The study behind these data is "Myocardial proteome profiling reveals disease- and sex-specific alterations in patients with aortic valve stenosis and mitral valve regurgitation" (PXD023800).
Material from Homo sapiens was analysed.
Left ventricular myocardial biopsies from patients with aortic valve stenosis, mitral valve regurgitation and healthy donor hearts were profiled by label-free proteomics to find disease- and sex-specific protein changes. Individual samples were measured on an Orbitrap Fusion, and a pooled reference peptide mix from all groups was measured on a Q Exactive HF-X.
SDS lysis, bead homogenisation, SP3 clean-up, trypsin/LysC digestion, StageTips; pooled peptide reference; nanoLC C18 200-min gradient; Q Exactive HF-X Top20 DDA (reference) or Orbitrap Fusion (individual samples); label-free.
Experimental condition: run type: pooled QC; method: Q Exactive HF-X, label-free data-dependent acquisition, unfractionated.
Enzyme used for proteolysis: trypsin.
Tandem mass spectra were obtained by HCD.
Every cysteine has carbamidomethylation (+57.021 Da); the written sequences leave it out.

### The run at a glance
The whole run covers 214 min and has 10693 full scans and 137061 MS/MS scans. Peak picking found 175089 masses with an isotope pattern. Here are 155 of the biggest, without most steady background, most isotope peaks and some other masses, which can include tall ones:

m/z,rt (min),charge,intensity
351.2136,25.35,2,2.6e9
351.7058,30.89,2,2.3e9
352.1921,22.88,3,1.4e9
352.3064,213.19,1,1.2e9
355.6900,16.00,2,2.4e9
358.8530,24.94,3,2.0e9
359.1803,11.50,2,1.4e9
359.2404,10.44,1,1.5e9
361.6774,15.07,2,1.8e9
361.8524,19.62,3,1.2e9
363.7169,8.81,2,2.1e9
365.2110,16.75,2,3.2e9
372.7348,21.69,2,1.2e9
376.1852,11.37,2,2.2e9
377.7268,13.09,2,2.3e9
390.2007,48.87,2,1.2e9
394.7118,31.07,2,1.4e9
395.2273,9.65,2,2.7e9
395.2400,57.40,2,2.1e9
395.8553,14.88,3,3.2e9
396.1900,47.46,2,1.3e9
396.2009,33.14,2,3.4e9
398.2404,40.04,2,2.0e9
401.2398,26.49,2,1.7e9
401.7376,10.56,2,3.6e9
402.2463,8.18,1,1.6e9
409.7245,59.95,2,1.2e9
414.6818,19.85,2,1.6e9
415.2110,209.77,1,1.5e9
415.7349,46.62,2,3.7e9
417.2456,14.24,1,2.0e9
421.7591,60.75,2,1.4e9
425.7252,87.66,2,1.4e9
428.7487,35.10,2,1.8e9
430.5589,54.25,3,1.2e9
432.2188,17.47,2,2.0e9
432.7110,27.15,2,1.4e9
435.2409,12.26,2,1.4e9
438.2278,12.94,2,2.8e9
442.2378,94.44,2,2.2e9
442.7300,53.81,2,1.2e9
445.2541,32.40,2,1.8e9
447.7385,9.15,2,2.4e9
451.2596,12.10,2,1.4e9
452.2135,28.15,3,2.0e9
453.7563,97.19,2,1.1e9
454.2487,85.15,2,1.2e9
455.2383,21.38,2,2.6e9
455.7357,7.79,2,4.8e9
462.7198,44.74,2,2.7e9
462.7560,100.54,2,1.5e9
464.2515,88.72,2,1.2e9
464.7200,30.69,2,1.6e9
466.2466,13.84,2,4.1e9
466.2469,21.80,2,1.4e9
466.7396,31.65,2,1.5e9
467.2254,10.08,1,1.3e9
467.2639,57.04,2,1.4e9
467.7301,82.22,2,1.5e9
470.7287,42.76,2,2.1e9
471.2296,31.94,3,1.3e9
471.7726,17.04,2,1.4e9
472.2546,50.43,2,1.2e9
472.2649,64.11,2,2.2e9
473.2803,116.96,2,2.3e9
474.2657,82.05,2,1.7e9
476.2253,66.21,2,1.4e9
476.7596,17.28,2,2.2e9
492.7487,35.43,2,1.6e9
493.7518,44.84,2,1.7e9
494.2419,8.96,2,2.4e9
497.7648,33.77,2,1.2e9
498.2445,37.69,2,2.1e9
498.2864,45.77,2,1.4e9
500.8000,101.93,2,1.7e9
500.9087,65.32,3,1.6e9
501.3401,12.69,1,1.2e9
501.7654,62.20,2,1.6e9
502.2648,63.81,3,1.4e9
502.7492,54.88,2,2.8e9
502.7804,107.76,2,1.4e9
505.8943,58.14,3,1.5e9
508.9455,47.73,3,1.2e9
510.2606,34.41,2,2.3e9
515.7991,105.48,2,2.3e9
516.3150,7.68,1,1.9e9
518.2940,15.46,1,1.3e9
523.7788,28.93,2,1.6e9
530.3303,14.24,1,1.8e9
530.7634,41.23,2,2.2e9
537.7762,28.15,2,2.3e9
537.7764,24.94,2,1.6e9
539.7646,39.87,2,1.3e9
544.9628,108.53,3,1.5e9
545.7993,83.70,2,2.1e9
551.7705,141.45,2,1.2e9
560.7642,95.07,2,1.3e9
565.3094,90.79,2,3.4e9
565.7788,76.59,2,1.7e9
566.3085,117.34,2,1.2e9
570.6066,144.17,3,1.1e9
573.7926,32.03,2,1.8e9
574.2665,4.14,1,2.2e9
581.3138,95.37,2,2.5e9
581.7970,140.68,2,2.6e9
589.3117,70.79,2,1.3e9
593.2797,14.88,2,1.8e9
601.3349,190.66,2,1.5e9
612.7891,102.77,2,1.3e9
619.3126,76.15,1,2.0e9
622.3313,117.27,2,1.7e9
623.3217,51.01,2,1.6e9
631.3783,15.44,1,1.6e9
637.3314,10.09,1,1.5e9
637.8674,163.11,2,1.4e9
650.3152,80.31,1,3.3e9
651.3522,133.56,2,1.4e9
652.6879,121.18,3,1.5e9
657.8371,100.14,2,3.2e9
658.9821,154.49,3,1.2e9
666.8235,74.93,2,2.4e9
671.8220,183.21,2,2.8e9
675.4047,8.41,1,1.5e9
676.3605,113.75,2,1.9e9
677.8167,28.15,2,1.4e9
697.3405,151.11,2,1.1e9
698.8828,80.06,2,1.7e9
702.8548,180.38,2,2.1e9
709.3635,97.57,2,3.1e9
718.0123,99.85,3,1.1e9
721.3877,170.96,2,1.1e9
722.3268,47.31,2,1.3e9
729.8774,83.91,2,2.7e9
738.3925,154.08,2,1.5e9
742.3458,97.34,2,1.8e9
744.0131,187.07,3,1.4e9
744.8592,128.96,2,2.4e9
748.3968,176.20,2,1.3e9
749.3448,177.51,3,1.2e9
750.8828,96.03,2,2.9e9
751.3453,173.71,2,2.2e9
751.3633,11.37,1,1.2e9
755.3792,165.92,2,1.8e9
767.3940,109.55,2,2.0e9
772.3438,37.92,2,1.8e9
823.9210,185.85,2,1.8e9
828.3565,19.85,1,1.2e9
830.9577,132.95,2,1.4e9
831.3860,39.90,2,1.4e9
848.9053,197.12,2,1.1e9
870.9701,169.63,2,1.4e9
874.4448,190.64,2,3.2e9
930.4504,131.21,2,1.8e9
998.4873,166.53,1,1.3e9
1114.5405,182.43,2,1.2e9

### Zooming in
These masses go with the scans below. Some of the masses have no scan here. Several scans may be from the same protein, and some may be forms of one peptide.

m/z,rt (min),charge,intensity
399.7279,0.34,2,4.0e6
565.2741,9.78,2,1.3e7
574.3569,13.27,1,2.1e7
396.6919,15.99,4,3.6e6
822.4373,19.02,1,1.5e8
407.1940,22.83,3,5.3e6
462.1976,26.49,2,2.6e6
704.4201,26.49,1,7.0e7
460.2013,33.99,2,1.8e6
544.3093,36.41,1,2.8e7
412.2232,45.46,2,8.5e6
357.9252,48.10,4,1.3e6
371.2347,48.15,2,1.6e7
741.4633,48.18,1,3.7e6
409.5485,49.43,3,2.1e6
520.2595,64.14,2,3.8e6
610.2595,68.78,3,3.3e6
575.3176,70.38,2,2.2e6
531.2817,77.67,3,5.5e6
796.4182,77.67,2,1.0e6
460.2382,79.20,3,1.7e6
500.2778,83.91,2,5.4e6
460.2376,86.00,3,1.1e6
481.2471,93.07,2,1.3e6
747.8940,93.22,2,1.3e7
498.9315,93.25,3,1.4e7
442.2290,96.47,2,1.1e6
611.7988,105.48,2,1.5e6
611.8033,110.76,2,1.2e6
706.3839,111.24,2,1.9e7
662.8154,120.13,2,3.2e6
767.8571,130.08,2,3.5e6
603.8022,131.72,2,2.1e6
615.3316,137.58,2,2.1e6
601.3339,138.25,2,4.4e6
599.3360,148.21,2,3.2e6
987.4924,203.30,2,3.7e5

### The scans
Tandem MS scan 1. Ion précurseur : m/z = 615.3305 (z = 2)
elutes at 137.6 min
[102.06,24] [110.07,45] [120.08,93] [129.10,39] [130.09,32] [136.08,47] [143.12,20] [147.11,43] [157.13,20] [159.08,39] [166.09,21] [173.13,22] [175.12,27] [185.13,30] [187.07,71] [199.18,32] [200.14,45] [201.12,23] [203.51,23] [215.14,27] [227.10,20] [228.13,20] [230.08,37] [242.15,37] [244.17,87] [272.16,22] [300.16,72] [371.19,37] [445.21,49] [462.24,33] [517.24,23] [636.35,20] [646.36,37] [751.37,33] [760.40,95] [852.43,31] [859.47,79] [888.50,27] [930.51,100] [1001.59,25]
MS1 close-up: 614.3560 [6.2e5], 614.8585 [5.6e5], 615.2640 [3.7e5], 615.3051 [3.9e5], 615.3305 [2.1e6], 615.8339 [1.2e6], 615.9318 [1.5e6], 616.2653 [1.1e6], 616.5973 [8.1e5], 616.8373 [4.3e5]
What each peak is:
y8 930.51
y6 760.40
y2 244.17
y7 859.47
b3 300.16
b2 187.07
y3-17 445.21
y1 147.11
y1-18 129.10
a2 159.08
b4 371.19
y5 646.36
y3 462.24
y1-17 130.09
int(IA) 185.13
immonium E 102.06
int(NALW[+31.9898]) 517.24
a3 272.16
int(IA-28) 157.13
Best hit: GEIAVNALW[+31.9898]PK (confidence 90%)
Source protein: Hydroxysteroid dehydrogenase-like protein 2 (HSDL2, Q6YN16)

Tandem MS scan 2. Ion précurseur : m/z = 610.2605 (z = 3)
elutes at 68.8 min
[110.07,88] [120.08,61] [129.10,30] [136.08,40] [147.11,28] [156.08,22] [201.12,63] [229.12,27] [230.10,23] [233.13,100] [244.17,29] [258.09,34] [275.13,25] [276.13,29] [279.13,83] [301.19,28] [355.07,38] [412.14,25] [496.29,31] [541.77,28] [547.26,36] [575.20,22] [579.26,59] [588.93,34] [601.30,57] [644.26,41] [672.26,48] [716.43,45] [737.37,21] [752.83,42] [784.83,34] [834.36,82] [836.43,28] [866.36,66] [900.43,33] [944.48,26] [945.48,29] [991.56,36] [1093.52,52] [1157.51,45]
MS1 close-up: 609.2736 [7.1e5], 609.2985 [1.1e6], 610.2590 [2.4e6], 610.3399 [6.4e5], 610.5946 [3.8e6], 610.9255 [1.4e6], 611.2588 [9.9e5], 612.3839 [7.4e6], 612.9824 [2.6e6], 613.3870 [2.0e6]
What each peak is:
a2 233.13
immonium H 110.07
y14-64(2+) 834.36
y14(2+) 866.36
immonium F 120.08
y10(2+) 579.26
y10-64 1093.52
b5 672.26
y10 1157.51
y13-64(2+) 752.83
a5 644.26
immonium Y 136.08
y10-64(2+) 547.26
int(PC) 258.09
precursor-64(3+) 588.93
y13(2+) 784.83
y8 900.43
y1-18 129.10
y2 244.17
y1 147.11
y3 301.19
y8-64 836.43
int(CNH) 412.14
int(PC-28) 230.10
int(YCNH) 575.20
y7 737.37
Best hit: PYCNHPCYAAM[+15.9949]FGPK (confidence 99%)
Source protein: Cysteine-rich protein 1 (CRIP1, P50238)

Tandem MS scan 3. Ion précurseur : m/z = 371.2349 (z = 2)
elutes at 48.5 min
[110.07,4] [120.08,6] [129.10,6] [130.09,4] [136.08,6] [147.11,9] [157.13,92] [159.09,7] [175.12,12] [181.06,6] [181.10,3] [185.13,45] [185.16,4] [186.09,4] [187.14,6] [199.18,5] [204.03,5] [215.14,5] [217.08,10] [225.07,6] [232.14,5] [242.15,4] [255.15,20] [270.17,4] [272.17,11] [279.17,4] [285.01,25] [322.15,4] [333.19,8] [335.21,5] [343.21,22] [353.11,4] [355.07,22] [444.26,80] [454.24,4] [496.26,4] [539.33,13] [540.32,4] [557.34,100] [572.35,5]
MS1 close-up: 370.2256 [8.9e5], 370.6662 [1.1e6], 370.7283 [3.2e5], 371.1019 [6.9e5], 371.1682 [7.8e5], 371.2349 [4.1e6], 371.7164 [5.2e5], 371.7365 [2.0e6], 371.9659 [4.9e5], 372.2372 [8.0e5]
What each peak is:
y5 557.34
a2 157.13
y4 444.26
b2 185.13
y3 343.21
y2-17 255.15
y5-18 539.33
y1 175.12
y2 272.17
int(LT-28) 187.14
int(LT) 215.14
y5-18(2+) 270.17
y5(2+) 279.17
Best hit: ALLTAPR (confidence 99%)
Source protein: Natriuretic peptides A (NPPA, P01160)

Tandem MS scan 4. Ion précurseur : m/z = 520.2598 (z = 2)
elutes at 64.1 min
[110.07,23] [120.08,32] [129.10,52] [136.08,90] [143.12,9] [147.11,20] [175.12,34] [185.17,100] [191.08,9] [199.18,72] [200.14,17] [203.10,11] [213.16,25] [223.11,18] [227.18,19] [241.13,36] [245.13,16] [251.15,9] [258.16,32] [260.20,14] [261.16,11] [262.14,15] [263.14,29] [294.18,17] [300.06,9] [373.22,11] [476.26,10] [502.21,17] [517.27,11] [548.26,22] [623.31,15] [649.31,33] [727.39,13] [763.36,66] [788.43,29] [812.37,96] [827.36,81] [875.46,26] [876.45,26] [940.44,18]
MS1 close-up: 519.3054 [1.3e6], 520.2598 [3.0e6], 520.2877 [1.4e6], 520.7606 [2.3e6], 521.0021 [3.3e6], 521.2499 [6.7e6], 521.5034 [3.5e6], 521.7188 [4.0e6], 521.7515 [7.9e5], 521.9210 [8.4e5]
What each peak is:
a2 185.17
y7 827.36
y7-64 763.36
y1-18 129.10
immonium F 120.08
y8-64 876.45
b2 213.16
y1 147.11
y8 940.44
y2 294.18
y5 623.31
Best hit: VLGM[+15.9949]AEEFK (confidence 99%)
Source protein: Hydroxysteroid dehydrogenase-like protein 2 (HSDL2, Q6YN16)

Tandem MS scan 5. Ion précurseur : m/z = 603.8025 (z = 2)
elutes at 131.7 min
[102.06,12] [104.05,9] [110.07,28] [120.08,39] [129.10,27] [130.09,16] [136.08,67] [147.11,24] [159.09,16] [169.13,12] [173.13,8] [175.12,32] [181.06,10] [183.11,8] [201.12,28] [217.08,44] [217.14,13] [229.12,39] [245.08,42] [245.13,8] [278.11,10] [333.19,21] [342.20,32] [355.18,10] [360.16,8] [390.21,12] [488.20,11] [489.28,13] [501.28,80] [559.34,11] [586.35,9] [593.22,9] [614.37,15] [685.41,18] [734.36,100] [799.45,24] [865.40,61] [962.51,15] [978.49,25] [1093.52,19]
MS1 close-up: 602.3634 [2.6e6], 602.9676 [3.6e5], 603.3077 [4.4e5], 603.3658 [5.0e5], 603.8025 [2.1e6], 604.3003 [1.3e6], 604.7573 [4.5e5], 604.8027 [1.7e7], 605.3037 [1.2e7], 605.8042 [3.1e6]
What each peak is:
y6 734.36
y7 865.40
b2 229.12
b3 342.20
y1 175.12
a2 201.12
y8 978.49
y9 1093.52
y4 489.28
y3 390.21
immonium M 104.05
int(DLM) 360.16
Best hit: LDLMMNVNTR (confidence 99%)
Source protein: Hydroxysteroid dehydrogenase-like protein 2 (HSDL2, Q6YN16)

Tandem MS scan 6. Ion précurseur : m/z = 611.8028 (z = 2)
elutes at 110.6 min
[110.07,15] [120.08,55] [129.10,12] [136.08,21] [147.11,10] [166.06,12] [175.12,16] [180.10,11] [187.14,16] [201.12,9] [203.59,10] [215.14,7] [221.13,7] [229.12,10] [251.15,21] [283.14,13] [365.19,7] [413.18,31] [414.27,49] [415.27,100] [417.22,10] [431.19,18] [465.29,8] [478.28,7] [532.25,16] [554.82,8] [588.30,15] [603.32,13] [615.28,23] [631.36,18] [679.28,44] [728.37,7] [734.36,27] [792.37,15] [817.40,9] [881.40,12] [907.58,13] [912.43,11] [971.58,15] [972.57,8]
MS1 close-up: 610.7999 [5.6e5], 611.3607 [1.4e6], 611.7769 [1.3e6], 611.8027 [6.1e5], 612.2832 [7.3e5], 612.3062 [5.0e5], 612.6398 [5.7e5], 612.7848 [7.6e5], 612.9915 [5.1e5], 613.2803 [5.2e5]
Compared with scan 5, the neutral mass is about 16.00 Da heavier. Recurring here: that scan's b2, y1 and y6. Shifted by that mass: that scan's y7 to 881.40.
What each peak is:
y6 734.36
y1 175.12
y5 603.32
y7 881.40
b2 229.12
a2 201.12
y7-64 817.40
Best hit: LDLM[+15.9949]MNVNTR (confidence 90%)
Source protein: Hydroxysteroid dehydrogenase-like protein 2 (HSDL2, Q6YN16)

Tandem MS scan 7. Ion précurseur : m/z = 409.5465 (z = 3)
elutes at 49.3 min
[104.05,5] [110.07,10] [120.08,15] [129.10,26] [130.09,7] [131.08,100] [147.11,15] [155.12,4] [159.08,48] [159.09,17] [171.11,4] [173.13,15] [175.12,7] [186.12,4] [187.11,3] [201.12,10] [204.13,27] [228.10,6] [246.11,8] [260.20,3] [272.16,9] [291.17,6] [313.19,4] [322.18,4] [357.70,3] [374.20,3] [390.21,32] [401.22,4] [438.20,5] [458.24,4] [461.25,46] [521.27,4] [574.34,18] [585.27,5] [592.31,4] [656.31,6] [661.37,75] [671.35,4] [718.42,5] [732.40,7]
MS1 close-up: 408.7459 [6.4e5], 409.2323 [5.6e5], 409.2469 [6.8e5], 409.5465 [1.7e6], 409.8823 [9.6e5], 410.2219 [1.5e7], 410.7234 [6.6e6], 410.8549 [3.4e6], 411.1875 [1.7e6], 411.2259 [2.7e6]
What each peak is:
y2 204.13
y1-18 129.10
y1 147.11
immonium F 120.08
y1-17 130.09
y3 291.17
y6 656.31
y4 438.20
y5 585.27
immonium M 104.05
y6-64 592.31
y5-64 521.27
y2-18 186.12
y4-64 374.20
y2-17 187.11
Best hit: LKPTMAFM[+15.9949]SGK (confidence 99%)
Source protein: Hydroxysteroid dehydrogenase-like protein 2 (HSDL2, Q6YN16)

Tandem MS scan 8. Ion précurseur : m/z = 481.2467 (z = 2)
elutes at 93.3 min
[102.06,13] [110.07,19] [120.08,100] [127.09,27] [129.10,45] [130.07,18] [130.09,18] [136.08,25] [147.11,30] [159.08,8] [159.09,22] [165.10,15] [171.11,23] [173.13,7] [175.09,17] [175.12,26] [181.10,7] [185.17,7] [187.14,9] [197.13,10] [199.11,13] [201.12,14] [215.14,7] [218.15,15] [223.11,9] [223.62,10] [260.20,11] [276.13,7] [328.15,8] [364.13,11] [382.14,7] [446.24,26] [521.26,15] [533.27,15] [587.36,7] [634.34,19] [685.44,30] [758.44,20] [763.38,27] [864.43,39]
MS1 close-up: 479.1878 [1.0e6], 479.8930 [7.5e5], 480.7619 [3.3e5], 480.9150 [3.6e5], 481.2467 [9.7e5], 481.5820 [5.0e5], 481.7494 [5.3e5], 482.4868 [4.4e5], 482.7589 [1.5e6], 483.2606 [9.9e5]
What each peak is:
y1-18 129.10
y8 864.43
y1 147.11
y7 763.38
a2 171.11
y6 634.34
y1-17 130.09
y5 521.26
y2 218.15
y2-17 201.12
immonium E 102.06
b2 199.11
b3 328.15
b2-18 181.10
Best hit: PTELSSEAK (confidence 99%)
Source protein: MICOS complex subunit MIC27 (APOOL, Q6UXV4)

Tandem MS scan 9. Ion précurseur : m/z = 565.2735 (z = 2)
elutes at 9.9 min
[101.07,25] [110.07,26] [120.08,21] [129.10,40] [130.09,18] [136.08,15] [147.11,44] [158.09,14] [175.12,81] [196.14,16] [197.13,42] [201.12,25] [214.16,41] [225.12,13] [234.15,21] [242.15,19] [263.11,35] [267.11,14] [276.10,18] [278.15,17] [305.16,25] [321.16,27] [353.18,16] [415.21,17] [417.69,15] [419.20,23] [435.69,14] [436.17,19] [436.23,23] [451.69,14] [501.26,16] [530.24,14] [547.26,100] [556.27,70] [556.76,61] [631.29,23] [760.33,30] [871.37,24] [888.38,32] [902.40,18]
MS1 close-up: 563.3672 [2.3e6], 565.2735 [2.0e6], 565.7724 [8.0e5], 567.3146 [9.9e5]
What each peak is:
precursor-18(2+) 556.27
precursor-17(2+) 556.76
y1 147.11
a2 214.16
y1-18 129.10
y7 888.38
y6 760.33
immonium H 110.07
a1 101.07
y7-17 871.37
y5 631.29
b2 242.15
y1-17 130.09
y2 278.15
y3 415.21
b3-17 353.18
b7-18(2+) 417.69
y7-18(2+) 435.69
b2-17 225.12
Best hit: QIQESEHMK (confidence 90%)
Source protein: Myosin light chain kinase, smooth muscle (MYLK, Q15746)

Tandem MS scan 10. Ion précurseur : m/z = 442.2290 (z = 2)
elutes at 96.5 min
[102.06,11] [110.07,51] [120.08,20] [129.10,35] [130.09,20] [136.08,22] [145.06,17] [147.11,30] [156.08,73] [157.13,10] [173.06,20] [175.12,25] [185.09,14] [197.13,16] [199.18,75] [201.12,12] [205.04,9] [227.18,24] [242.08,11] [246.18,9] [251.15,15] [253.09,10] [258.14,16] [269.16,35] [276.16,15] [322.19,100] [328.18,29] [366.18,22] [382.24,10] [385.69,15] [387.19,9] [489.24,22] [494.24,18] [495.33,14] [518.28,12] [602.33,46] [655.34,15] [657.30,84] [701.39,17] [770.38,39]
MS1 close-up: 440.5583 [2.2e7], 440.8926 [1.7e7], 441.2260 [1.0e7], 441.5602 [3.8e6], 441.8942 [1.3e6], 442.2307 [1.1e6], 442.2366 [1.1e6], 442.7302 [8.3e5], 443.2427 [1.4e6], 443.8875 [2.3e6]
What each peak is:
immonium H 110.07
y1-18 129.10
y1 147.11
y5(2+) 328.18
b3 366.18
y1-17 130.09
y2-18 258.14
y6(2+) 385.69
y5 655.34
y2 276.16
a2 201.12
y4 518.28
immonium E 102.06
y3-18 387.19
Best hit: LDHLEEK (confidence 99%)
Source protein: Natriuretic peptides A (NPPA, P01160) (or a close relative)

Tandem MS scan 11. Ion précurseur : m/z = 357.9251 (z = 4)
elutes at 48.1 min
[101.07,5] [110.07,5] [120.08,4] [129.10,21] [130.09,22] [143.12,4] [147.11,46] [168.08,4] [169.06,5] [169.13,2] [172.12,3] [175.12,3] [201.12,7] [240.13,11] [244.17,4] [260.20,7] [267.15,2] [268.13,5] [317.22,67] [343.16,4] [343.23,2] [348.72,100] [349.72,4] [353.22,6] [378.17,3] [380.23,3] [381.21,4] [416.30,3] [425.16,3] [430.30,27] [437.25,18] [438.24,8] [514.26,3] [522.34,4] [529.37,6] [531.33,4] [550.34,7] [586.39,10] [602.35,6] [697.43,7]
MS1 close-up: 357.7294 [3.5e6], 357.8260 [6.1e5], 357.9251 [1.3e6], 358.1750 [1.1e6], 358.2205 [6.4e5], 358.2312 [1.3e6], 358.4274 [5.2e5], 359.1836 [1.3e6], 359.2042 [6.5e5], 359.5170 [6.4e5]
What each peak is:
y1 147.11
y1-17 130.09
y1-18 129.10
immonium H 110.07
b6(2+) 378.17
y3(2+) 172.12
y3 343.23
Best hit: GM[+15.9949]HYLHMEAPVK (confidence 55%); alternatively GMHYLHM[+15.9949]EAPVK (confidence 35%)
Localization is not certain.
Source protein: Mitogen-activated protein kinase kinase kinase 20 (MAP3K20, Q9NYL2)

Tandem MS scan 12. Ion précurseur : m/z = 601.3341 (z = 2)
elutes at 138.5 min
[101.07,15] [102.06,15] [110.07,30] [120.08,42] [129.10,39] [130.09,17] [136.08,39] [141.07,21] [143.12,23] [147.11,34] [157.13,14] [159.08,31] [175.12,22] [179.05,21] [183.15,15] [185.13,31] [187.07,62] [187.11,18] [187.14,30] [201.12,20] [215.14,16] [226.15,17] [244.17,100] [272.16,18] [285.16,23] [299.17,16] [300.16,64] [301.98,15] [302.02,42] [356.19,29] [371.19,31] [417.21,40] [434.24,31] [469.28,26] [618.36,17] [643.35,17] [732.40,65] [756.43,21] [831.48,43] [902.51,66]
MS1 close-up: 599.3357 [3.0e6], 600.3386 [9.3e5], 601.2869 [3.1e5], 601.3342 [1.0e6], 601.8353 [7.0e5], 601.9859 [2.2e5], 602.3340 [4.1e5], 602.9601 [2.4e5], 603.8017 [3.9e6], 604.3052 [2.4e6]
Against scan 1, this peptide measures about 27.99 Da lighter. Recurring here: that scan's b2, b3, b4, y1 and y2. Shifted by that mass: scan 1's y3 to 434.24, y5 to 618.36, y6 to 732.40, y7 to 831.48, y8 to 902.51.
What each peak is:
y2 244.17
y8 902.51
y6 732.40
b3 300.16
b2 187.07
y7 831.48
y3-17 417.21
y1-18 129.10
y1 147.11
int(IA) 185.13
y3 434.24
b4 371.19
a2 159.08
int(AVNA) 356.19
int(AVN) 285.16
a3 272.16
y2-18 226.15
y1-17 130.09
y5 618.36
int(NAL) 299.17
immonium E 102.06
int(IA-28) 157.13
Best hit: GEIAVNALW[+3.9949]PK (confidence 90%)
Source protein: Hydroxysteroid dehydrogenase-like protein 2 (HSDL2, Q6YN16)

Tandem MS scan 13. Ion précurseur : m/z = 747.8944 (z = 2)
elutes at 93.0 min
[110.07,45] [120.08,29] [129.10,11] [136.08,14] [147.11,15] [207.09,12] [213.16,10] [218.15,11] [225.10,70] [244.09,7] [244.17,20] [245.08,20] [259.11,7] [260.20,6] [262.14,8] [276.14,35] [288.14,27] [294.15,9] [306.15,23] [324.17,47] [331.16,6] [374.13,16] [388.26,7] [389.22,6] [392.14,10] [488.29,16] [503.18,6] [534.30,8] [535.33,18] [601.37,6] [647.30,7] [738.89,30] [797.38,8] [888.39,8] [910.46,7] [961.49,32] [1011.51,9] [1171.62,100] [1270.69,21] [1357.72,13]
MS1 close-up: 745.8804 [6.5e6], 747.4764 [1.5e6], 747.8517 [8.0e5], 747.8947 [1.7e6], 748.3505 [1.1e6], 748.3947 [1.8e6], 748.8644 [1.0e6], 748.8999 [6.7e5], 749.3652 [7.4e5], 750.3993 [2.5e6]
What each peak is:
y11 1171.62
b2 225.10
b3 324.17
immonium H 110.07
y9 961.49
precursor-18(2+) 738.89
b3-18 306.15
y12 1270.69
y1 147.11
y13 1357.72
b2-18 207.09
y1-18 129.10
y2 218.15
b5 534.30
Best hit: HSVPLPTELSSEAK (confidence 90%)
Source protein: MICOS complex subunit MIC27 (APOOL, Q6UXV4)

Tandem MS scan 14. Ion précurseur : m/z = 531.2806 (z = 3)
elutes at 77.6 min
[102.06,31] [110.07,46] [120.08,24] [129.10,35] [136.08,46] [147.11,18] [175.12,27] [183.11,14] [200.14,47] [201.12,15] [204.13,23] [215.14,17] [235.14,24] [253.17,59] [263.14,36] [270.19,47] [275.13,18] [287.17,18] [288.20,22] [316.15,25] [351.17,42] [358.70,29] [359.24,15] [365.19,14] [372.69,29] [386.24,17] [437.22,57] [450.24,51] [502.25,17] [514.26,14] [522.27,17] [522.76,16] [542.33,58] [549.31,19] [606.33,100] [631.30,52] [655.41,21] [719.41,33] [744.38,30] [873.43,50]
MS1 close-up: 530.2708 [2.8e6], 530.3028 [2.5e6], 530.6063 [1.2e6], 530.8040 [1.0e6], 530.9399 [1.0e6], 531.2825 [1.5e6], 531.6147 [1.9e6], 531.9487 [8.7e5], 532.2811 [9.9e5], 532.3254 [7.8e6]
What each peak is:
y6 606.33
y6-64 542.33
b7(2+) 437.22
b5 631.30
y4 450.24
b7 873.43
a2 200.14
immonium H 110.07
y3 351.17
y1-18 129.10
y7 719.41
immonium E 102.06
b6 744.38
b6(2+) 372.69
b5(2+) 316.15
y2 204.13
y5 549.31
y1 147.11
y3-64 287.17
int(HH) 275.13
y4-64 386.24
b4 502.25
b9(2+) 522.27
b3 365.19
Best hit: NLHHELELGVVM[+15.9949]GK (confidence 99%)
Source protein: Oxaloacetate tautomerase FAHD1, mitochondrial (FAHD1, Q6P587)

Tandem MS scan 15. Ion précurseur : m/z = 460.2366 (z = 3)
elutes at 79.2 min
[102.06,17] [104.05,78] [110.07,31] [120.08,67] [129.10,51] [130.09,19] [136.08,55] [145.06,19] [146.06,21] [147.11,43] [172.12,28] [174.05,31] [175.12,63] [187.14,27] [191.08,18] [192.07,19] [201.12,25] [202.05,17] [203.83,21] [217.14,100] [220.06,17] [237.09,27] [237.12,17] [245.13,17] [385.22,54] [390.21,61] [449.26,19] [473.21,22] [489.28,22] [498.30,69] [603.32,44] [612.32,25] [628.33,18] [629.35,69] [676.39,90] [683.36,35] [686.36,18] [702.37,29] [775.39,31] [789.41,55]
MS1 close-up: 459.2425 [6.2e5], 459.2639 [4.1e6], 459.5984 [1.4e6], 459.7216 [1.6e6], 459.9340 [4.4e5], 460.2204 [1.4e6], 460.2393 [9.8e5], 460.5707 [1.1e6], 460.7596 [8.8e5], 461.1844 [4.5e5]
Compared with scan 6, the neutral mass is about 156.10 Da heavier. Shared peaks include scan 6's y1 and y5. Shifted by that mass: scan 6's b2 to 385.22 (b3 here).
What each peak is:
immonium M 104.05
b4 498.30
b5 629.35
y1 175.12
y3 390.21
b3 385.22
y5 603.32
b5-17 612.32
y4 489.28
y6-64 686.36
Best hit: RLDLMM[+15.9949]NVNTR (confidence 98%)
Source protein: Hydroxysteroid dehydrogenase-like protein 2 (HSDL2, Q6YN16)

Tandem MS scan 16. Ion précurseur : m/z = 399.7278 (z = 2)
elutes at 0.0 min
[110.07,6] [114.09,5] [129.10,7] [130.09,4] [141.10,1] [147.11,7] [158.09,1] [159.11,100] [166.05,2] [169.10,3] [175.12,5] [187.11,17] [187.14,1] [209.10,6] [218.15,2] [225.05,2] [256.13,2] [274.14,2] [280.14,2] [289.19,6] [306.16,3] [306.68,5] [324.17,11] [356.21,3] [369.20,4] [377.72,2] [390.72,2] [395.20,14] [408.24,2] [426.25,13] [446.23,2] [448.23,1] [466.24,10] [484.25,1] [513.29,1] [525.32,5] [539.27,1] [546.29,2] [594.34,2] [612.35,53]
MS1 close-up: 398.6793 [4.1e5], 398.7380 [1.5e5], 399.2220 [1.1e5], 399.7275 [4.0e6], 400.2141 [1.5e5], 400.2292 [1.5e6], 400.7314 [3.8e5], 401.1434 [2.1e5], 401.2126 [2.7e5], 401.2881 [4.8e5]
What each peak is:
a2 159.11
y6 612.35
b2 187.11
int(SVHA) 395.20
y4 426.25
int(SVH) 324.17
y1-18 129.10
y1 147.11
immonium H 110.07
int(HA) 209.10
y3 289.19
y6(2+) 306.68
y5 525.32
y1-17 130.09
b2-18 169.10
y7(2+) 356.21
int(SVH-18) 306.16
y2 218.15
precursor-18(2+) 390.72
b3-18 256.13
int(HAA) 280.14
y6-18 594.34
b3 274.14
y4-18 408.24
Best hit: SVSVHAAK (confidence 99%)
Source protein: MICOS complex subunit MIC27 (APOOL, Q6UXV4)

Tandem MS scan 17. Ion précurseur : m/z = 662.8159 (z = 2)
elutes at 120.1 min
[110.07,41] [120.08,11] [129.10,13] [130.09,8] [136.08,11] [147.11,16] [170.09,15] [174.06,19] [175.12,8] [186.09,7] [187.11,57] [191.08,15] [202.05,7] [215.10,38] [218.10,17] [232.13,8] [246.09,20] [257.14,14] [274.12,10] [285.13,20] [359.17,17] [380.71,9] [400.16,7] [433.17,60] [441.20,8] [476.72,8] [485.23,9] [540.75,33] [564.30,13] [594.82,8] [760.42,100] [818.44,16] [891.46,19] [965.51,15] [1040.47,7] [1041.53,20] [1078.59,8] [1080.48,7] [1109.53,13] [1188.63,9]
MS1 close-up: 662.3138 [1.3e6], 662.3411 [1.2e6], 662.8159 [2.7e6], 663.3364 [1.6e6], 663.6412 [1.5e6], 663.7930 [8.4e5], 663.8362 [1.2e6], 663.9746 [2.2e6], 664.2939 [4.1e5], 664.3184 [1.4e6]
What each peak is:
y1 147.11
y1-18 129.10
immonium F 120.08
y1-17 130.09
b2 186.09
y9 1040.47
Best hit: NAVSNADLMDFK (confidence 60%)
Source protein: Natriuretic peptides A (NPPA, P01160), if the peptide is right

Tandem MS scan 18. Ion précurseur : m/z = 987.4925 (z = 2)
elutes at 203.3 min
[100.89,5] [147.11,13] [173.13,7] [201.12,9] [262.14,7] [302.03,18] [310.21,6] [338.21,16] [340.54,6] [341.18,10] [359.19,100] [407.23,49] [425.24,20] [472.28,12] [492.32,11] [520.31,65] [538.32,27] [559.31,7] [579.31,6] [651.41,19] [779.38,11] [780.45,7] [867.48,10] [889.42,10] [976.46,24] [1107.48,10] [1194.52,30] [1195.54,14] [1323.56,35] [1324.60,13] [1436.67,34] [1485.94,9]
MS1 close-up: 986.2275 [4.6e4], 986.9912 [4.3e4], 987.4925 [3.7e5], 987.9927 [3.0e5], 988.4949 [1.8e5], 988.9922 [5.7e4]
What each peak is:
y3 359.19
b5-18 520.31
b4-18 407.23
y12 1323.56
y13 1436.67
y11 1194.52
b5 538.32
y9 976.46
b4 425.24
b6 651.41
b3 338.21
y1 147.11
y4 472.28
b8 867.48
y10 1107.48
y3-18 341.18
y8 889.42
int(IS) 201.12
y2 262.14
int(IS-28) 173.13
y5 559.31
b7 780.45
a3 310.21
Best hit: [-17.0265]-QIISILESMSNDTSLPDK (confidence 99%)
Source protein: Mitogen-activated protein kinase kinase kinase 20 (MAP3K20, Q9NYL2)

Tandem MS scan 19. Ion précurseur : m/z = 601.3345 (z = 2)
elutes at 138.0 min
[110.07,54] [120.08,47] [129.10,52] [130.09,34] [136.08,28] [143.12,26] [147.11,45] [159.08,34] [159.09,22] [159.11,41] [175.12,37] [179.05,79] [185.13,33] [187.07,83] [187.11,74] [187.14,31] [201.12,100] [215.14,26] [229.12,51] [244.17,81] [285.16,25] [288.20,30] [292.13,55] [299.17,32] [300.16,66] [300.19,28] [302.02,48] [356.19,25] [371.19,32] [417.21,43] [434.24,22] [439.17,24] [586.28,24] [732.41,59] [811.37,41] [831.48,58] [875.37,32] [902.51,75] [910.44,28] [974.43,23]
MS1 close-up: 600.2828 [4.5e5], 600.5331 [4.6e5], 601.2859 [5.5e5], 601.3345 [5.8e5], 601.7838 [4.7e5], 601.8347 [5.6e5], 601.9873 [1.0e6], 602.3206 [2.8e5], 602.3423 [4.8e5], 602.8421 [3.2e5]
The same precursor as scan 12. Shared peaks include that scan's b3, b4, y1, y2, y3, y6, y7 and y8.
What each peak is:
b2 187.07
y2 244.17
y8 902.51
b3 300.16
y6 732.41
y7 831.48
y1-18 129.10
y1 147.11
y3-17 417.21
y1-17 130.09
a2 159.08
b4 371.19
int(NAL) 299.17
int(AVNA) 356.19
int(AVN) 285.16
y3 434.24
immonium W 159.09
Best hit: GEIAVNALW[+3.9949]PK (confidence 90%)
Source protein: Hydroxysteroid dehydrogenase-like protein 2 (HSDL2, Q6YN16)

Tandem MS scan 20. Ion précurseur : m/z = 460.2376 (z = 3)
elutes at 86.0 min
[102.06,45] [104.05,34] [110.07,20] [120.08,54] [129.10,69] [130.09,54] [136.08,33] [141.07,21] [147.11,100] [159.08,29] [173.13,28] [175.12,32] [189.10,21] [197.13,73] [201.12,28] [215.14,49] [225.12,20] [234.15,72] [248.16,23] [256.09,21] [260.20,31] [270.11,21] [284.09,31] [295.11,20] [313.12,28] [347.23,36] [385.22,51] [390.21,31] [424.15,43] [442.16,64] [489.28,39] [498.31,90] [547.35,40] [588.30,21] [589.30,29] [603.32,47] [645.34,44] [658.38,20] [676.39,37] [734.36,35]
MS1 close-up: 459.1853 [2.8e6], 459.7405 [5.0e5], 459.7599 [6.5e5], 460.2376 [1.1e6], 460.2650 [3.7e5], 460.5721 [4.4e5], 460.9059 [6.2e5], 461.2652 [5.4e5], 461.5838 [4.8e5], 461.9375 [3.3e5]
The same precursor as scan 15, but 7 min later. A modification may sit on another residue here, which would move the fragments between the two sites. Recurring here: that scan's b3, b4, y1, y3, y4 and y5.
What each peak is:
b4 498.31
b3 385.22
y5 603.32
b5 645.34
y4 489.28
y6 734.36
immonium M 104.05
y1 175.12
y3 390.21
Best hit: RLDLM[+15.9949]MNVNTR (confidence 99%)
Source protein: Hydroxysteroid dehydrogenase-like protein 2 (HSDL2, Q6YN16)

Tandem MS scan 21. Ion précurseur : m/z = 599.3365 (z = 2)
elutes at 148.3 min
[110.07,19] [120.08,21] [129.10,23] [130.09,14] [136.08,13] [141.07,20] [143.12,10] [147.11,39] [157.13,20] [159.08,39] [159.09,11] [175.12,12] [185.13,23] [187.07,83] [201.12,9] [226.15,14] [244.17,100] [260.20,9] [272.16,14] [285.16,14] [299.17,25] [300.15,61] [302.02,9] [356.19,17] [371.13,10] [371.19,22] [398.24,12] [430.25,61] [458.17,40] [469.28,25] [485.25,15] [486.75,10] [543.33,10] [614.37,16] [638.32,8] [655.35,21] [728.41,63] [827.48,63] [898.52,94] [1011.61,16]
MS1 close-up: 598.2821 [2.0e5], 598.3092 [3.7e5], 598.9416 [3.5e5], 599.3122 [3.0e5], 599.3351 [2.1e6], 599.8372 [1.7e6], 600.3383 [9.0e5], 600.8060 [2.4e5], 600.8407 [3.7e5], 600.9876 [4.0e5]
Against scan 12, the neutral mass is about 4.00 Da lighter. The peaks in common include that scan's b2, b3, b4, y1 and y2. Shifted by that mass: scan 12's y3 to 430.25, y5 to 614.37, y6 to 728.41, y7 to 827.48, y8 to 898.52.
What each peak is:
y2 244.17
y8 898.52
b2 187.07
y7 827.48
y6 728.41
y3 430.25
b3 300.15
a2 159.08
y1 147.11
y5-17(2+) 299.17
int(IA) 185.13
y1-18 129.10
b4 371.19
int(IA-28) 157.13
y6-17(2+) 356.19
y5 614.37
y9 1011.61
int(NALW) 485.25
y2-18 226.15
int(AVN) 285.16
y1-17 130.09
a3 272.16
int(IAVN) 398.24
immonium W 159.09
y4 543.33
Best hit: GEIAVNALWPK (confidence 99%)
Source protein: Hydroxysteroid dehydrogenase-like protein 2 (HSDL2, Q6YN16)

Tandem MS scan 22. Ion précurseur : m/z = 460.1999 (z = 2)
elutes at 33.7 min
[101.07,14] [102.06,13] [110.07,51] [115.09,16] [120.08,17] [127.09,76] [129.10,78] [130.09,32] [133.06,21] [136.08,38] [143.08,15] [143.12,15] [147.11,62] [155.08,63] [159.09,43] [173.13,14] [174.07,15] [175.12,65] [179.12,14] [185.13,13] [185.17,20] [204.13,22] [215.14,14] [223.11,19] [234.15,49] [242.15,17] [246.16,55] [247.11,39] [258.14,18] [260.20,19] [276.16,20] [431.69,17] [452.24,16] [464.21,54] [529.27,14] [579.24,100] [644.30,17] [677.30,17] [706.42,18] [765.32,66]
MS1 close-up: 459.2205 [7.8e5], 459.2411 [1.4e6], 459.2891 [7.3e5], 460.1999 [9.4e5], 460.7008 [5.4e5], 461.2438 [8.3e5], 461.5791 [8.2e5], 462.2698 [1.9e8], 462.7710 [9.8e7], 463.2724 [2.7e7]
What each peak is:
y5 579.24
a2 127.09
y6 765.32
y1 175.12
b2 155.08
y4 464.21
immonium W 159.09
y7(2+) 431.69
Best hit: GPWDSSDR (confidence 99%)
Source protein: Natriuretic peptides A (NPPA, P01160)

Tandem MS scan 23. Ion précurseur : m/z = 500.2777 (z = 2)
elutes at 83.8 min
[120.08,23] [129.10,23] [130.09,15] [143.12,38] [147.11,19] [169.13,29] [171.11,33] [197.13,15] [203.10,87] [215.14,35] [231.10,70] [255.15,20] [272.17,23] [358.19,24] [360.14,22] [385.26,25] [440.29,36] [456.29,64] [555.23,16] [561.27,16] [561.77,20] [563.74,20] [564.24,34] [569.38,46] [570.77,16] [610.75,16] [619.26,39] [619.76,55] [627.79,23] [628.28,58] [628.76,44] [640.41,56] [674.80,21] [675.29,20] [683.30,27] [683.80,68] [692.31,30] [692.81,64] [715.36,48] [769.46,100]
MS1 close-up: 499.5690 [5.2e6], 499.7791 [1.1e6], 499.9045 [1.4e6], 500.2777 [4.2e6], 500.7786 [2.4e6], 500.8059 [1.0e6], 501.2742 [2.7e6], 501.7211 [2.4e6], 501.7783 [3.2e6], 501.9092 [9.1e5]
What each peak is:
y7 769.46
a2 203.10
b2 231.10
y4 456.29
y6 640.41
y5 569.38
y3 385.26
y2 272.17
b3 360.14
y2-17 255.15
Best hit: TEEALALPR (confidence 99%)
Source protein: Bifunctional epoxide hydrolase 2 (EPHX2, P34913)

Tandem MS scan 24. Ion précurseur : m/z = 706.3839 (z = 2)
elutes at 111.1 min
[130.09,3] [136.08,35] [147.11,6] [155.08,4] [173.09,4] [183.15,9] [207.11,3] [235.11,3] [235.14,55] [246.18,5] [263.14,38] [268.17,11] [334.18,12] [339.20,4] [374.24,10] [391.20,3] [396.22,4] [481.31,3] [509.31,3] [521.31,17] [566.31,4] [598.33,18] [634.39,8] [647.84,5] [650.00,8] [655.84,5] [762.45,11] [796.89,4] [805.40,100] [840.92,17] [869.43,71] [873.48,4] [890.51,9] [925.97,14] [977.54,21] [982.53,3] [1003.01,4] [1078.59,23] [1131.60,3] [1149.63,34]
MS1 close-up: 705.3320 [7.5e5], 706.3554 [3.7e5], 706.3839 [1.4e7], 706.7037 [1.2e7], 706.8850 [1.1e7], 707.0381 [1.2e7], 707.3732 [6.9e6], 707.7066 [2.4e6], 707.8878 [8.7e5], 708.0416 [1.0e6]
What each peak is:
a2 235.14
b2 263.14
immonium Y 136.08
y11 1149.63
y10 1078.59
y9 977.54
y5 521.31
b3 334.18
y7 762.45
y4 374.24
y8 890.51
y6 634.39
y1 147.11
y2 246.18
int(AT) 173.09
y8-17 873.48
int(AT-18) 155.08
y11-18(2+) 566.31
int(YA) 235.11
int(YA-28) 207.11
y1-17 130.09
Best hit: VYATSQQIFGAVK (confidence 99%)
Source protein: MICOS complex subunit MIC27 (APOOL, Q6UXV4)

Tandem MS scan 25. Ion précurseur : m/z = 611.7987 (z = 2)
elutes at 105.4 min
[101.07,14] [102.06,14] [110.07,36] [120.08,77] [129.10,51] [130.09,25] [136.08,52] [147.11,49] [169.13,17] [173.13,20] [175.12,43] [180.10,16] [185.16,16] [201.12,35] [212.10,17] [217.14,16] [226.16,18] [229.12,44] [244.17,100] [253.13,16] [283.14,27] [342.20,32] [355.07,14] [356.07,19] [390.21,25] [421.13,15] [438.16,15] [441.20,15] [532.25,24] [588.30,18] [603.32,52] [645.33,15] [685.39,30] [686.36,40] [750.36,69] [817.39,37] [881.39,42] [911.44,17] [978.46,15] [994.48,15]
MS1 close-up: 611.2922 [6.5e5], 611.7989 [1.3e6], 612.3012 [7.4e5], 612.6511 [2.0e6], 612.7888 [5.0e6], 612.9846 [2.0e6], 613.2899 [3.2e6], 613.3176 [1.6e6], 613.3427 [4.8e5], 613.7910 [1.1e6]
The same precursor as scan 6, but 5 min earlier. A modification may sit on another residue here, which would move the fragments between the two sites. Recurring here: scan 6's b2, y1, y5 and y7.
What each peak is:
y6 750.36
y5 603.32
b2 229.12
y1 175.12
y7 881.39
y6-64 686.36
a2 201.12
b3 342.20
y3 390.21
y8 994.48
y7(2+) 441.20
Best hit: LDLMM[+15.9949]NVNTR (confidence 99%)
Source protein: Hydroxysteroid dehydrogenase-like protein 2 (HSDL2, Q6YN16)

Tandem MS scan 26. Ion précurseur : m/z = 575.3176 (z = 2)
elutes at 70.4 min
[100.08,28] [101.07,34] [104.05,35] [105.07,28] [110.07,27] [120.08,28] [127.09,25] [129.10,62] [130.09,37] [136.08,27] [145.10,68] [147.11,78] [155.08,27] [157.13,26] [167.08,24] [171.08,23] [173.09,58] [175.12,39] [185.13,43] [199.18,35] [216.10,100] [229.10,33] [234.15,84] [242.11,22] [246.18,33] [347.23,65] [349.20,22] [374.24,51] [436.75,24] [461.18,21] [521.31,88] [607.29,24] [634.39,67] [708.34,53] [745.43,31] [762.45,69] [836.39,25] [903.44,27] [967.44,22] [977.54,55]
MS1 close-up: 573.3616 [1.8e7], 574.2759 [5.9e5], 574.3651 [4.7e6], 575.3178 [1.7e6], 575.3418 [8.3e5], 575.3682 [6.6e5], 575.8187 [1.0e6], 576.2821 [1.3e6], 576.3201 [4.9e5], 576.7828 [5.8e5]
Relative to scan 24, this peptide measures about 262.13 Da lighter. Shared peaks include that scan's y1, y2, y4, y5, y6, y7 and y9.
What each peak is:
int(SQ) 216.10
y5 521.31
y1 147.11
y7 762.45
a2 145.10
y6 634.39
y1-18 129.10
b2 173.09
y9 977.54
y4 374.24
y1-17 130.09
immonium Q 101.07
y2 246.18
y7-17 745.43
immonium F 120.08
b2-18 155.08
b3-18 242.11
Best hit: ATSQQIFGAVK (confidence 99%)
Source protein: MICOS complex subunit MIC27 (APOOL, Q6UXV4)

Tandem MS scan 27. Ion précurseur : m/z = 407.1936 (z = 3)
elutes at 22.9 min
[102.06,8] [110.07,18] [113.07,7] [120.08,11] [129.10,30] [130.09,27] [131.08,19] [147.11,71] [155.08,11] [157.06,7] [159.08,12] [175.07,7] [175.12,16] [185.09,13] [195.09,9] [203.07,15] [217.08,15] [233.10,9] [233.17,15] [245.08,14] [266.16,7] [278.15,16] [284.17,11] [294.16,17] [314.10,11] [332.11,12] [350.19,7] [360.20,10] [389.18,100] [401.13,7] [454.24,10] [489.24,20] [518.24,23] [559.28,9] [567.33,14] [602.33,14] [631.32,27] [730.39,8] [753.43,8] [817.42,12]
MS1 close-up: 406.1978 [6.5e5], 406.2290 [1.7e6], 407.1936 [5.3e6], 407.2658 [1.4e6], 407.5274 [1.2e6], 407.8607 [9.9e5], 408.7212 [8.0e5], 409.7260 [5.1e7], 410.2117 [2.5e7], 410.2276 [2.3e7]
What each peak is:
y1 147.11
y1-18 129.10
y5 631.32
y1-17 130.09
y4 518.24
a2 131.08
immonium H 110.07
y5-64 567.33
int(SDE) 332.11
b2 159.08
y7 817.42
y2 284.17
int(SDE-18) 314.10
y4-64 454.24
y7-64 753.43
immonium E 102.06
y6 730.39
y2-18 266.16
Best hit: ASDESVLSM[+15.9949]HK (confidence 99%)
Source protein: Bifunctional epoxide hydrolase 2 (EPHX2, P34913)

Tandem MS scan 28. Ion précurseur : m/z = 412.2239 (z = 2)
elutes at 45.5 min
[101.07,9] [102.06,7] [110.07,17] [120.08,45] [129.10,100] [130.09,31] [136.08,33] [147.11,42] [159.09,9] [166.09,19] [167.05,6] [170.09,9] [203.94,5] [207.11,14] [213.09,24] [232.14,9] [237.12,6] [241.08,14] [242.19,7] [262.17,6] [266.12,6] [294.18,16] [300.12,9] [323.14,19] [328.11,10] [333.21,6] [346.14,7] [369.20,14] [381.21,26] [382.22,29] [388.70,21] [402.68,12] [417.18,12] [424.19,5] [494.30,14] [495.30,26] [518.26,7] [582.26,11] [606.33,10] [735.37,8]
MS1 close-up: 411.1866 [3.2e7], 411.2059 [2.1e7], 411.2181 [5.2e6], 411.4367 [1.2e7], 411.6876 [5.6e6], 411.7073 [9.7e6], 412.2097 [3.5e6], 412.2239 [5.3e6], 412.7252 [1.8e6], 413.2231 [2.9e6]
What each peak is:
immonium F 120.08
y1 166.09
y5 582.26
y5-64 518.26
b2 242.19
y2 237.12
Best hit: LKPTM[+15.9949]AF (confidence 35%); alternatively LKP[+15.9949]TMAF (confidence 5%)
Localization is not certain.
Source protein: Hydroxysteroid dehydrogenase-like protein 2 (HSDL2, Q6YN16), if the peptide is right

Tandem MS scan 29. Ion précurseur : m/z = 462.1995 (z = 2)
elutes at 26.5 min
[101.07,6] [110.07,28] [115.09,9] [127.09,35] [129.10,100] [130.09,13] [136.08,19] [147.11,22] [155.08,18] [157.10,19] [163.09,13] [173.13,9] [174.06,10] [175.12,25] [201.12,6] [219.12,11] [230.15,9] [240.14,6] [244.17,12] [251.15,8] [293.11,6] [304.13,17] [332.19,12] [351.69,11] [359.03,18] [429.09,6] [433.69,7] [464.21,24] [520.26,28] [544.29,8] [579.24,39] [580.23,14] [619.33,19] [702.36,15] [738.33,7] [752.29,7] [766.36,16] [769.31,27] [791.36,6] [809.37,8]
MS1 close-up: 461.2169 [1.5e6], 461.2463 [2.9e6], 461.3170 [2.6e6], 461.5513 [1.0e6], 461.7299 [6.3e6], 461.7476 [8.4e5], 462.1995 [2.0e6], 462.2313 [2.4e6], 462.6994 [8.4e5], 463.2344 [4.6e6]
Compared with scan 22, the neutral mass is about 4.00 Da heavier. Shared peaks include that scan's b2, y1, y4 and y5. Shifted by that mass, divided by the ion's charge: that scan's y6 to 769.31, y7(2+) to 433.69.
What each peak is:
y5 579.24
a2 127.09
y6 769.31
y1 175.12
y4 464.21
b2 155.08
y6-17 752.29
y7(2+) 433.69
Best hit: GPW[+3.9949]DSSDR (confidence 90%)
Source protein: Natriuretic peptides A (NPPA, P01160)

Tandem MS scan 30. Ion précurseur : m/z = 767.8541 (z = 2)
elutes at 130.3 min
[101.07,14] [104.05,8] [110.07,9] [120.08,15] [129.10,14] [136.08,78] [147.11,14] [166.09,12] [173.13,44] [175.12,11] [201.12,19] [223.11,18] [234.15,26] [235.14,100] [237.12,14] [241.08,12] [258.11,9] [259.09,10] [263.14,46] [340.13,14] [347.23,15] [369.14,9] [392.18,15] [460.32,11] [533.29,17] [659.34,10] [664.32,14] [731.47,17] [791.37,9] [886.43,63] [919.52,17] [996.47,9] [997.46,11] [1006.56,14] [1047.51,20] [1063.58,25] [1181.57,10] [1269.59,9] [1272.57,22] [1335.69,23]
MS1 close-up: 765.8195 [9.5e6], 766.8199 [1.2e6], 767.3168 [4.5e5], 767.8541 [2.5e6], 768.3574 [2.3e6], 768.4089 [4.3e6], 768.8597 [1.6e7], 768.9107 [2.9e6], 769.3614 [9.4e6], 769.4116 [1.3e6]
What each peak is:
a2 235.14
immonium Y 136.08
y8 886.43
b2 263.14
y11 1272.57
y2 223.11
int(PGHLQ) 533.29
b3 392.18
immonium F 120.08
int(PGHLQM) 664.32
immonium Q 101.07
y1 166.09
int(EE-18) 241.08
y9-17 997.46
b10 1181.57
int(EE) 259.09
immonium H 110.07
int(EQ) 258.11
immonium M 104.05
Best hit: YVEEQPGHLQMGF (confidence 99%)
Source protein: MICOS complex subunit MIC27 (APOOL, Q6UXV4)

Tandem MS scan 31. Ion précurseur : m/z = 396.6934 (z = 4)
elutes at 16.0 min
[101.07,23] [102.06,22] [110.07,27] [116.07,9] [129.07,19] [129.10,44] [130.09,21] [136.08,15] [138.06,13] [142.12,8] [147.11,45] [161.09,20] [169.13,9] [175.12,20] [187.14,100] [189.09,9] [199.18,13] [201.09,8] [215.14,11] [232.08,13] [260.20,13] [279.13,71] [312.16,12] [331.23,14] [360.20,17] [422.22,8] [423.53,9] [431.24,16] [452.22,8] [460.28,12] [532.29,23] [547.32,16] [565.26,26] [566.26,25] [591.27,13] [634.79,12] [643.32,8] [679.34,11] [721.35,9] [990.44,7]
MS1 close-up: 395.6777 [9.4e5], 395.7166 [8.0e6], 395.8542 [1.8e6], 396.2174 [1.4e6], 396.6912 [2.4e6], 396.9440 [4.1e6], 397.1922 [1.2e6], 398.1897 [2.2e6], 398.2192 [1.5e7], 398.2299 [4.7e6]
What each peak is:
a2 187.14
y2 279.13
immonium H 110.07
immonium E 102.06
immonium Y 136.08
y11(2+) 591.27
y12(2+) 634.79
b2 215.14
y12(3+) 423.53
int(HEGK) 452.22
Best hit: TLTSGGHAEHEGKPY (confidence 70%); alternatively CNPAASDHDTAIALK (confidence 5%)
Another sequence also explains some of the peaks.
Source protein: Cysteine-rich protein 1 (CRIP1, P50238), if the peptide is right

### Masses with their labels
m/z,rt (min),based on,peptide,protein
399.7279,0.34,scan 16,SVSVHAAK,APOOL
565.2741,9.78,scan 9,QIQESEHMK,MYLK
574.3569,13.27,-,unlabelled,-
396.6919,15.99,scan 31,TLTSGGHAEHEGKPY (uncertain),"CRIP1, if the peptide is right"
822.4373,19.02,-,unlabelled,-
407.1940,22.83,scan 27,ASDESVLSM[+15.9949]HK,EPHX2
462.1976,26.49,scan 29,GPW[+3.9949]DSSDR,NPPA
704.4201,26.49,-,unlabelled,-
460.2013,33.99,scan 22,GPWDSSDR,NPPA
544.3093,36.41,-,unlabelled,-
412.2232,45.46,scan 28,LKPTM[+15.9949]AF (only a guess),"HSDL2, if the peptide is right"
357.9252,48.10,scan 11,GM[+15.9949]HYLHMEAPVK (site uncertain),MAP3K20
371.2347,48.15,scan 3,ALLTAPR,NPPA
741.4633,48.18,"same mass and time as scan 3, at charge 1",ALLTAPR,NPPA
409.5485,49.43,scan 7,LKPTMAFM[+15.9949]SGK,HSDL2
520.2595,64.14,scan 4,VLGM[+15.9949]AEEFK,HSDL2
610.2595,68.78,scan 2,PYCNHPCYAAM[+15.9949]FGPK,CRIP1
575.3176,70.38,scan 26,ATSQQIFGAVK,APOOL
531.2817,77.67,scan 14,NLHHELELGVVM[+15.9949]GK,FAHD1
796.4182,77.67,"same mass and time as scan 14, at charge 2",NLHHELELGVVM[+15.9949]GK,FAHD1
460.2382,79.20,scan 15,RLDLMM[+15.9949]NVNTR,HSDL2
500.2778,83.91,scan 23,TEEALALPR,EPHX2
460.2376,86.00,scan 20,RLDLM[+15.9949]MNVNTR,HSDL2
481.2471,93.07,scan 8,PTELSSEAK,APOOL
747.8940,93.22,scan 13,HSVPLPTELSSEAK,APOOL
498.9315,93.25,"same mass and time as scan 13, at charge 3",HSVPLPTELSSEAK,APOOL
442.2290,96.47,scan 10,LDHLEEK,NPPA (or a close relative)
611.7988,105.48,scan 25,LDLMM[+15.9949]NVNTR,HSDL2
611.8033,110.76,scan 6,LDLM[+15.9949]MNVNTR,HSDL2
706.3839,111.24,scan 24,VYATSQQIFGAVK,APOOL
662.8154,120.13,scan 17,NAVSNADLMDFK (uncertain),"NPPA, if the peptide is right"
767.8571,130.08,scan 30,YVEEQPGHLQMGF,APOOL
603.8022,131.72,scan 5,LDLMMNVNTR,HSDL2
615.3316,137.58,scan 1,GEIAVNALW[+31.9898]PK,HSDL2
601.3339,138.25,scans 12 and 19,GEIAVNALW[+3.9949]PK,HSDL2
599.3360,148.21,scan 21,GEIAVNALWPK,HSDL2
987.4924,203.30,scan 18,[-17.0265]-QIISILESMSNDTSLPDK,MAP3K20

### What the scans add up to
- Scans 1, 4, 5, 6, 7, 12, 15, 19, 20, 21 and 25: 5 peptides of Hydroxysteroid dehydrogenase-like protein 2 (HSDL2, Q6YN16). These scans cover residues 117-127, 179-198 and 384-394 of its 418 residues. Scan 28 may belong here too.
- Scans 3, 10, 22 and 29: 3 peptides of Natriuretic peptides A (NPPA, P01160). These scans cover residues 44-50, 100-107 and 117-123 of its 151 residues. 1 of the peptides could also come from a close relative. Scan 17 may belong here too.
- Scans 8, 13, 16, 24, 26 and 30: 6 peptides of MICOS complex subunit MIC27 (APOOL, Q6UXV4). These scans cover residues 20-27, 53-65, 168-180 and 219-232 of its 268 residues.
- Scans 11 and 18: 2 peptides of Mitogen-activated protein kinase kinase kinase 20 (MAP3K20, Q9NYL2). These scans cover residues 117-128 and 255-272 of its 800 residues.
- Scans 23 and 27: 2 peptides of Bifunctional epoxide hydrolase 2 (EPHX2, P34913). These scans cover residues 26-34 and 411-421 of its 555 residues.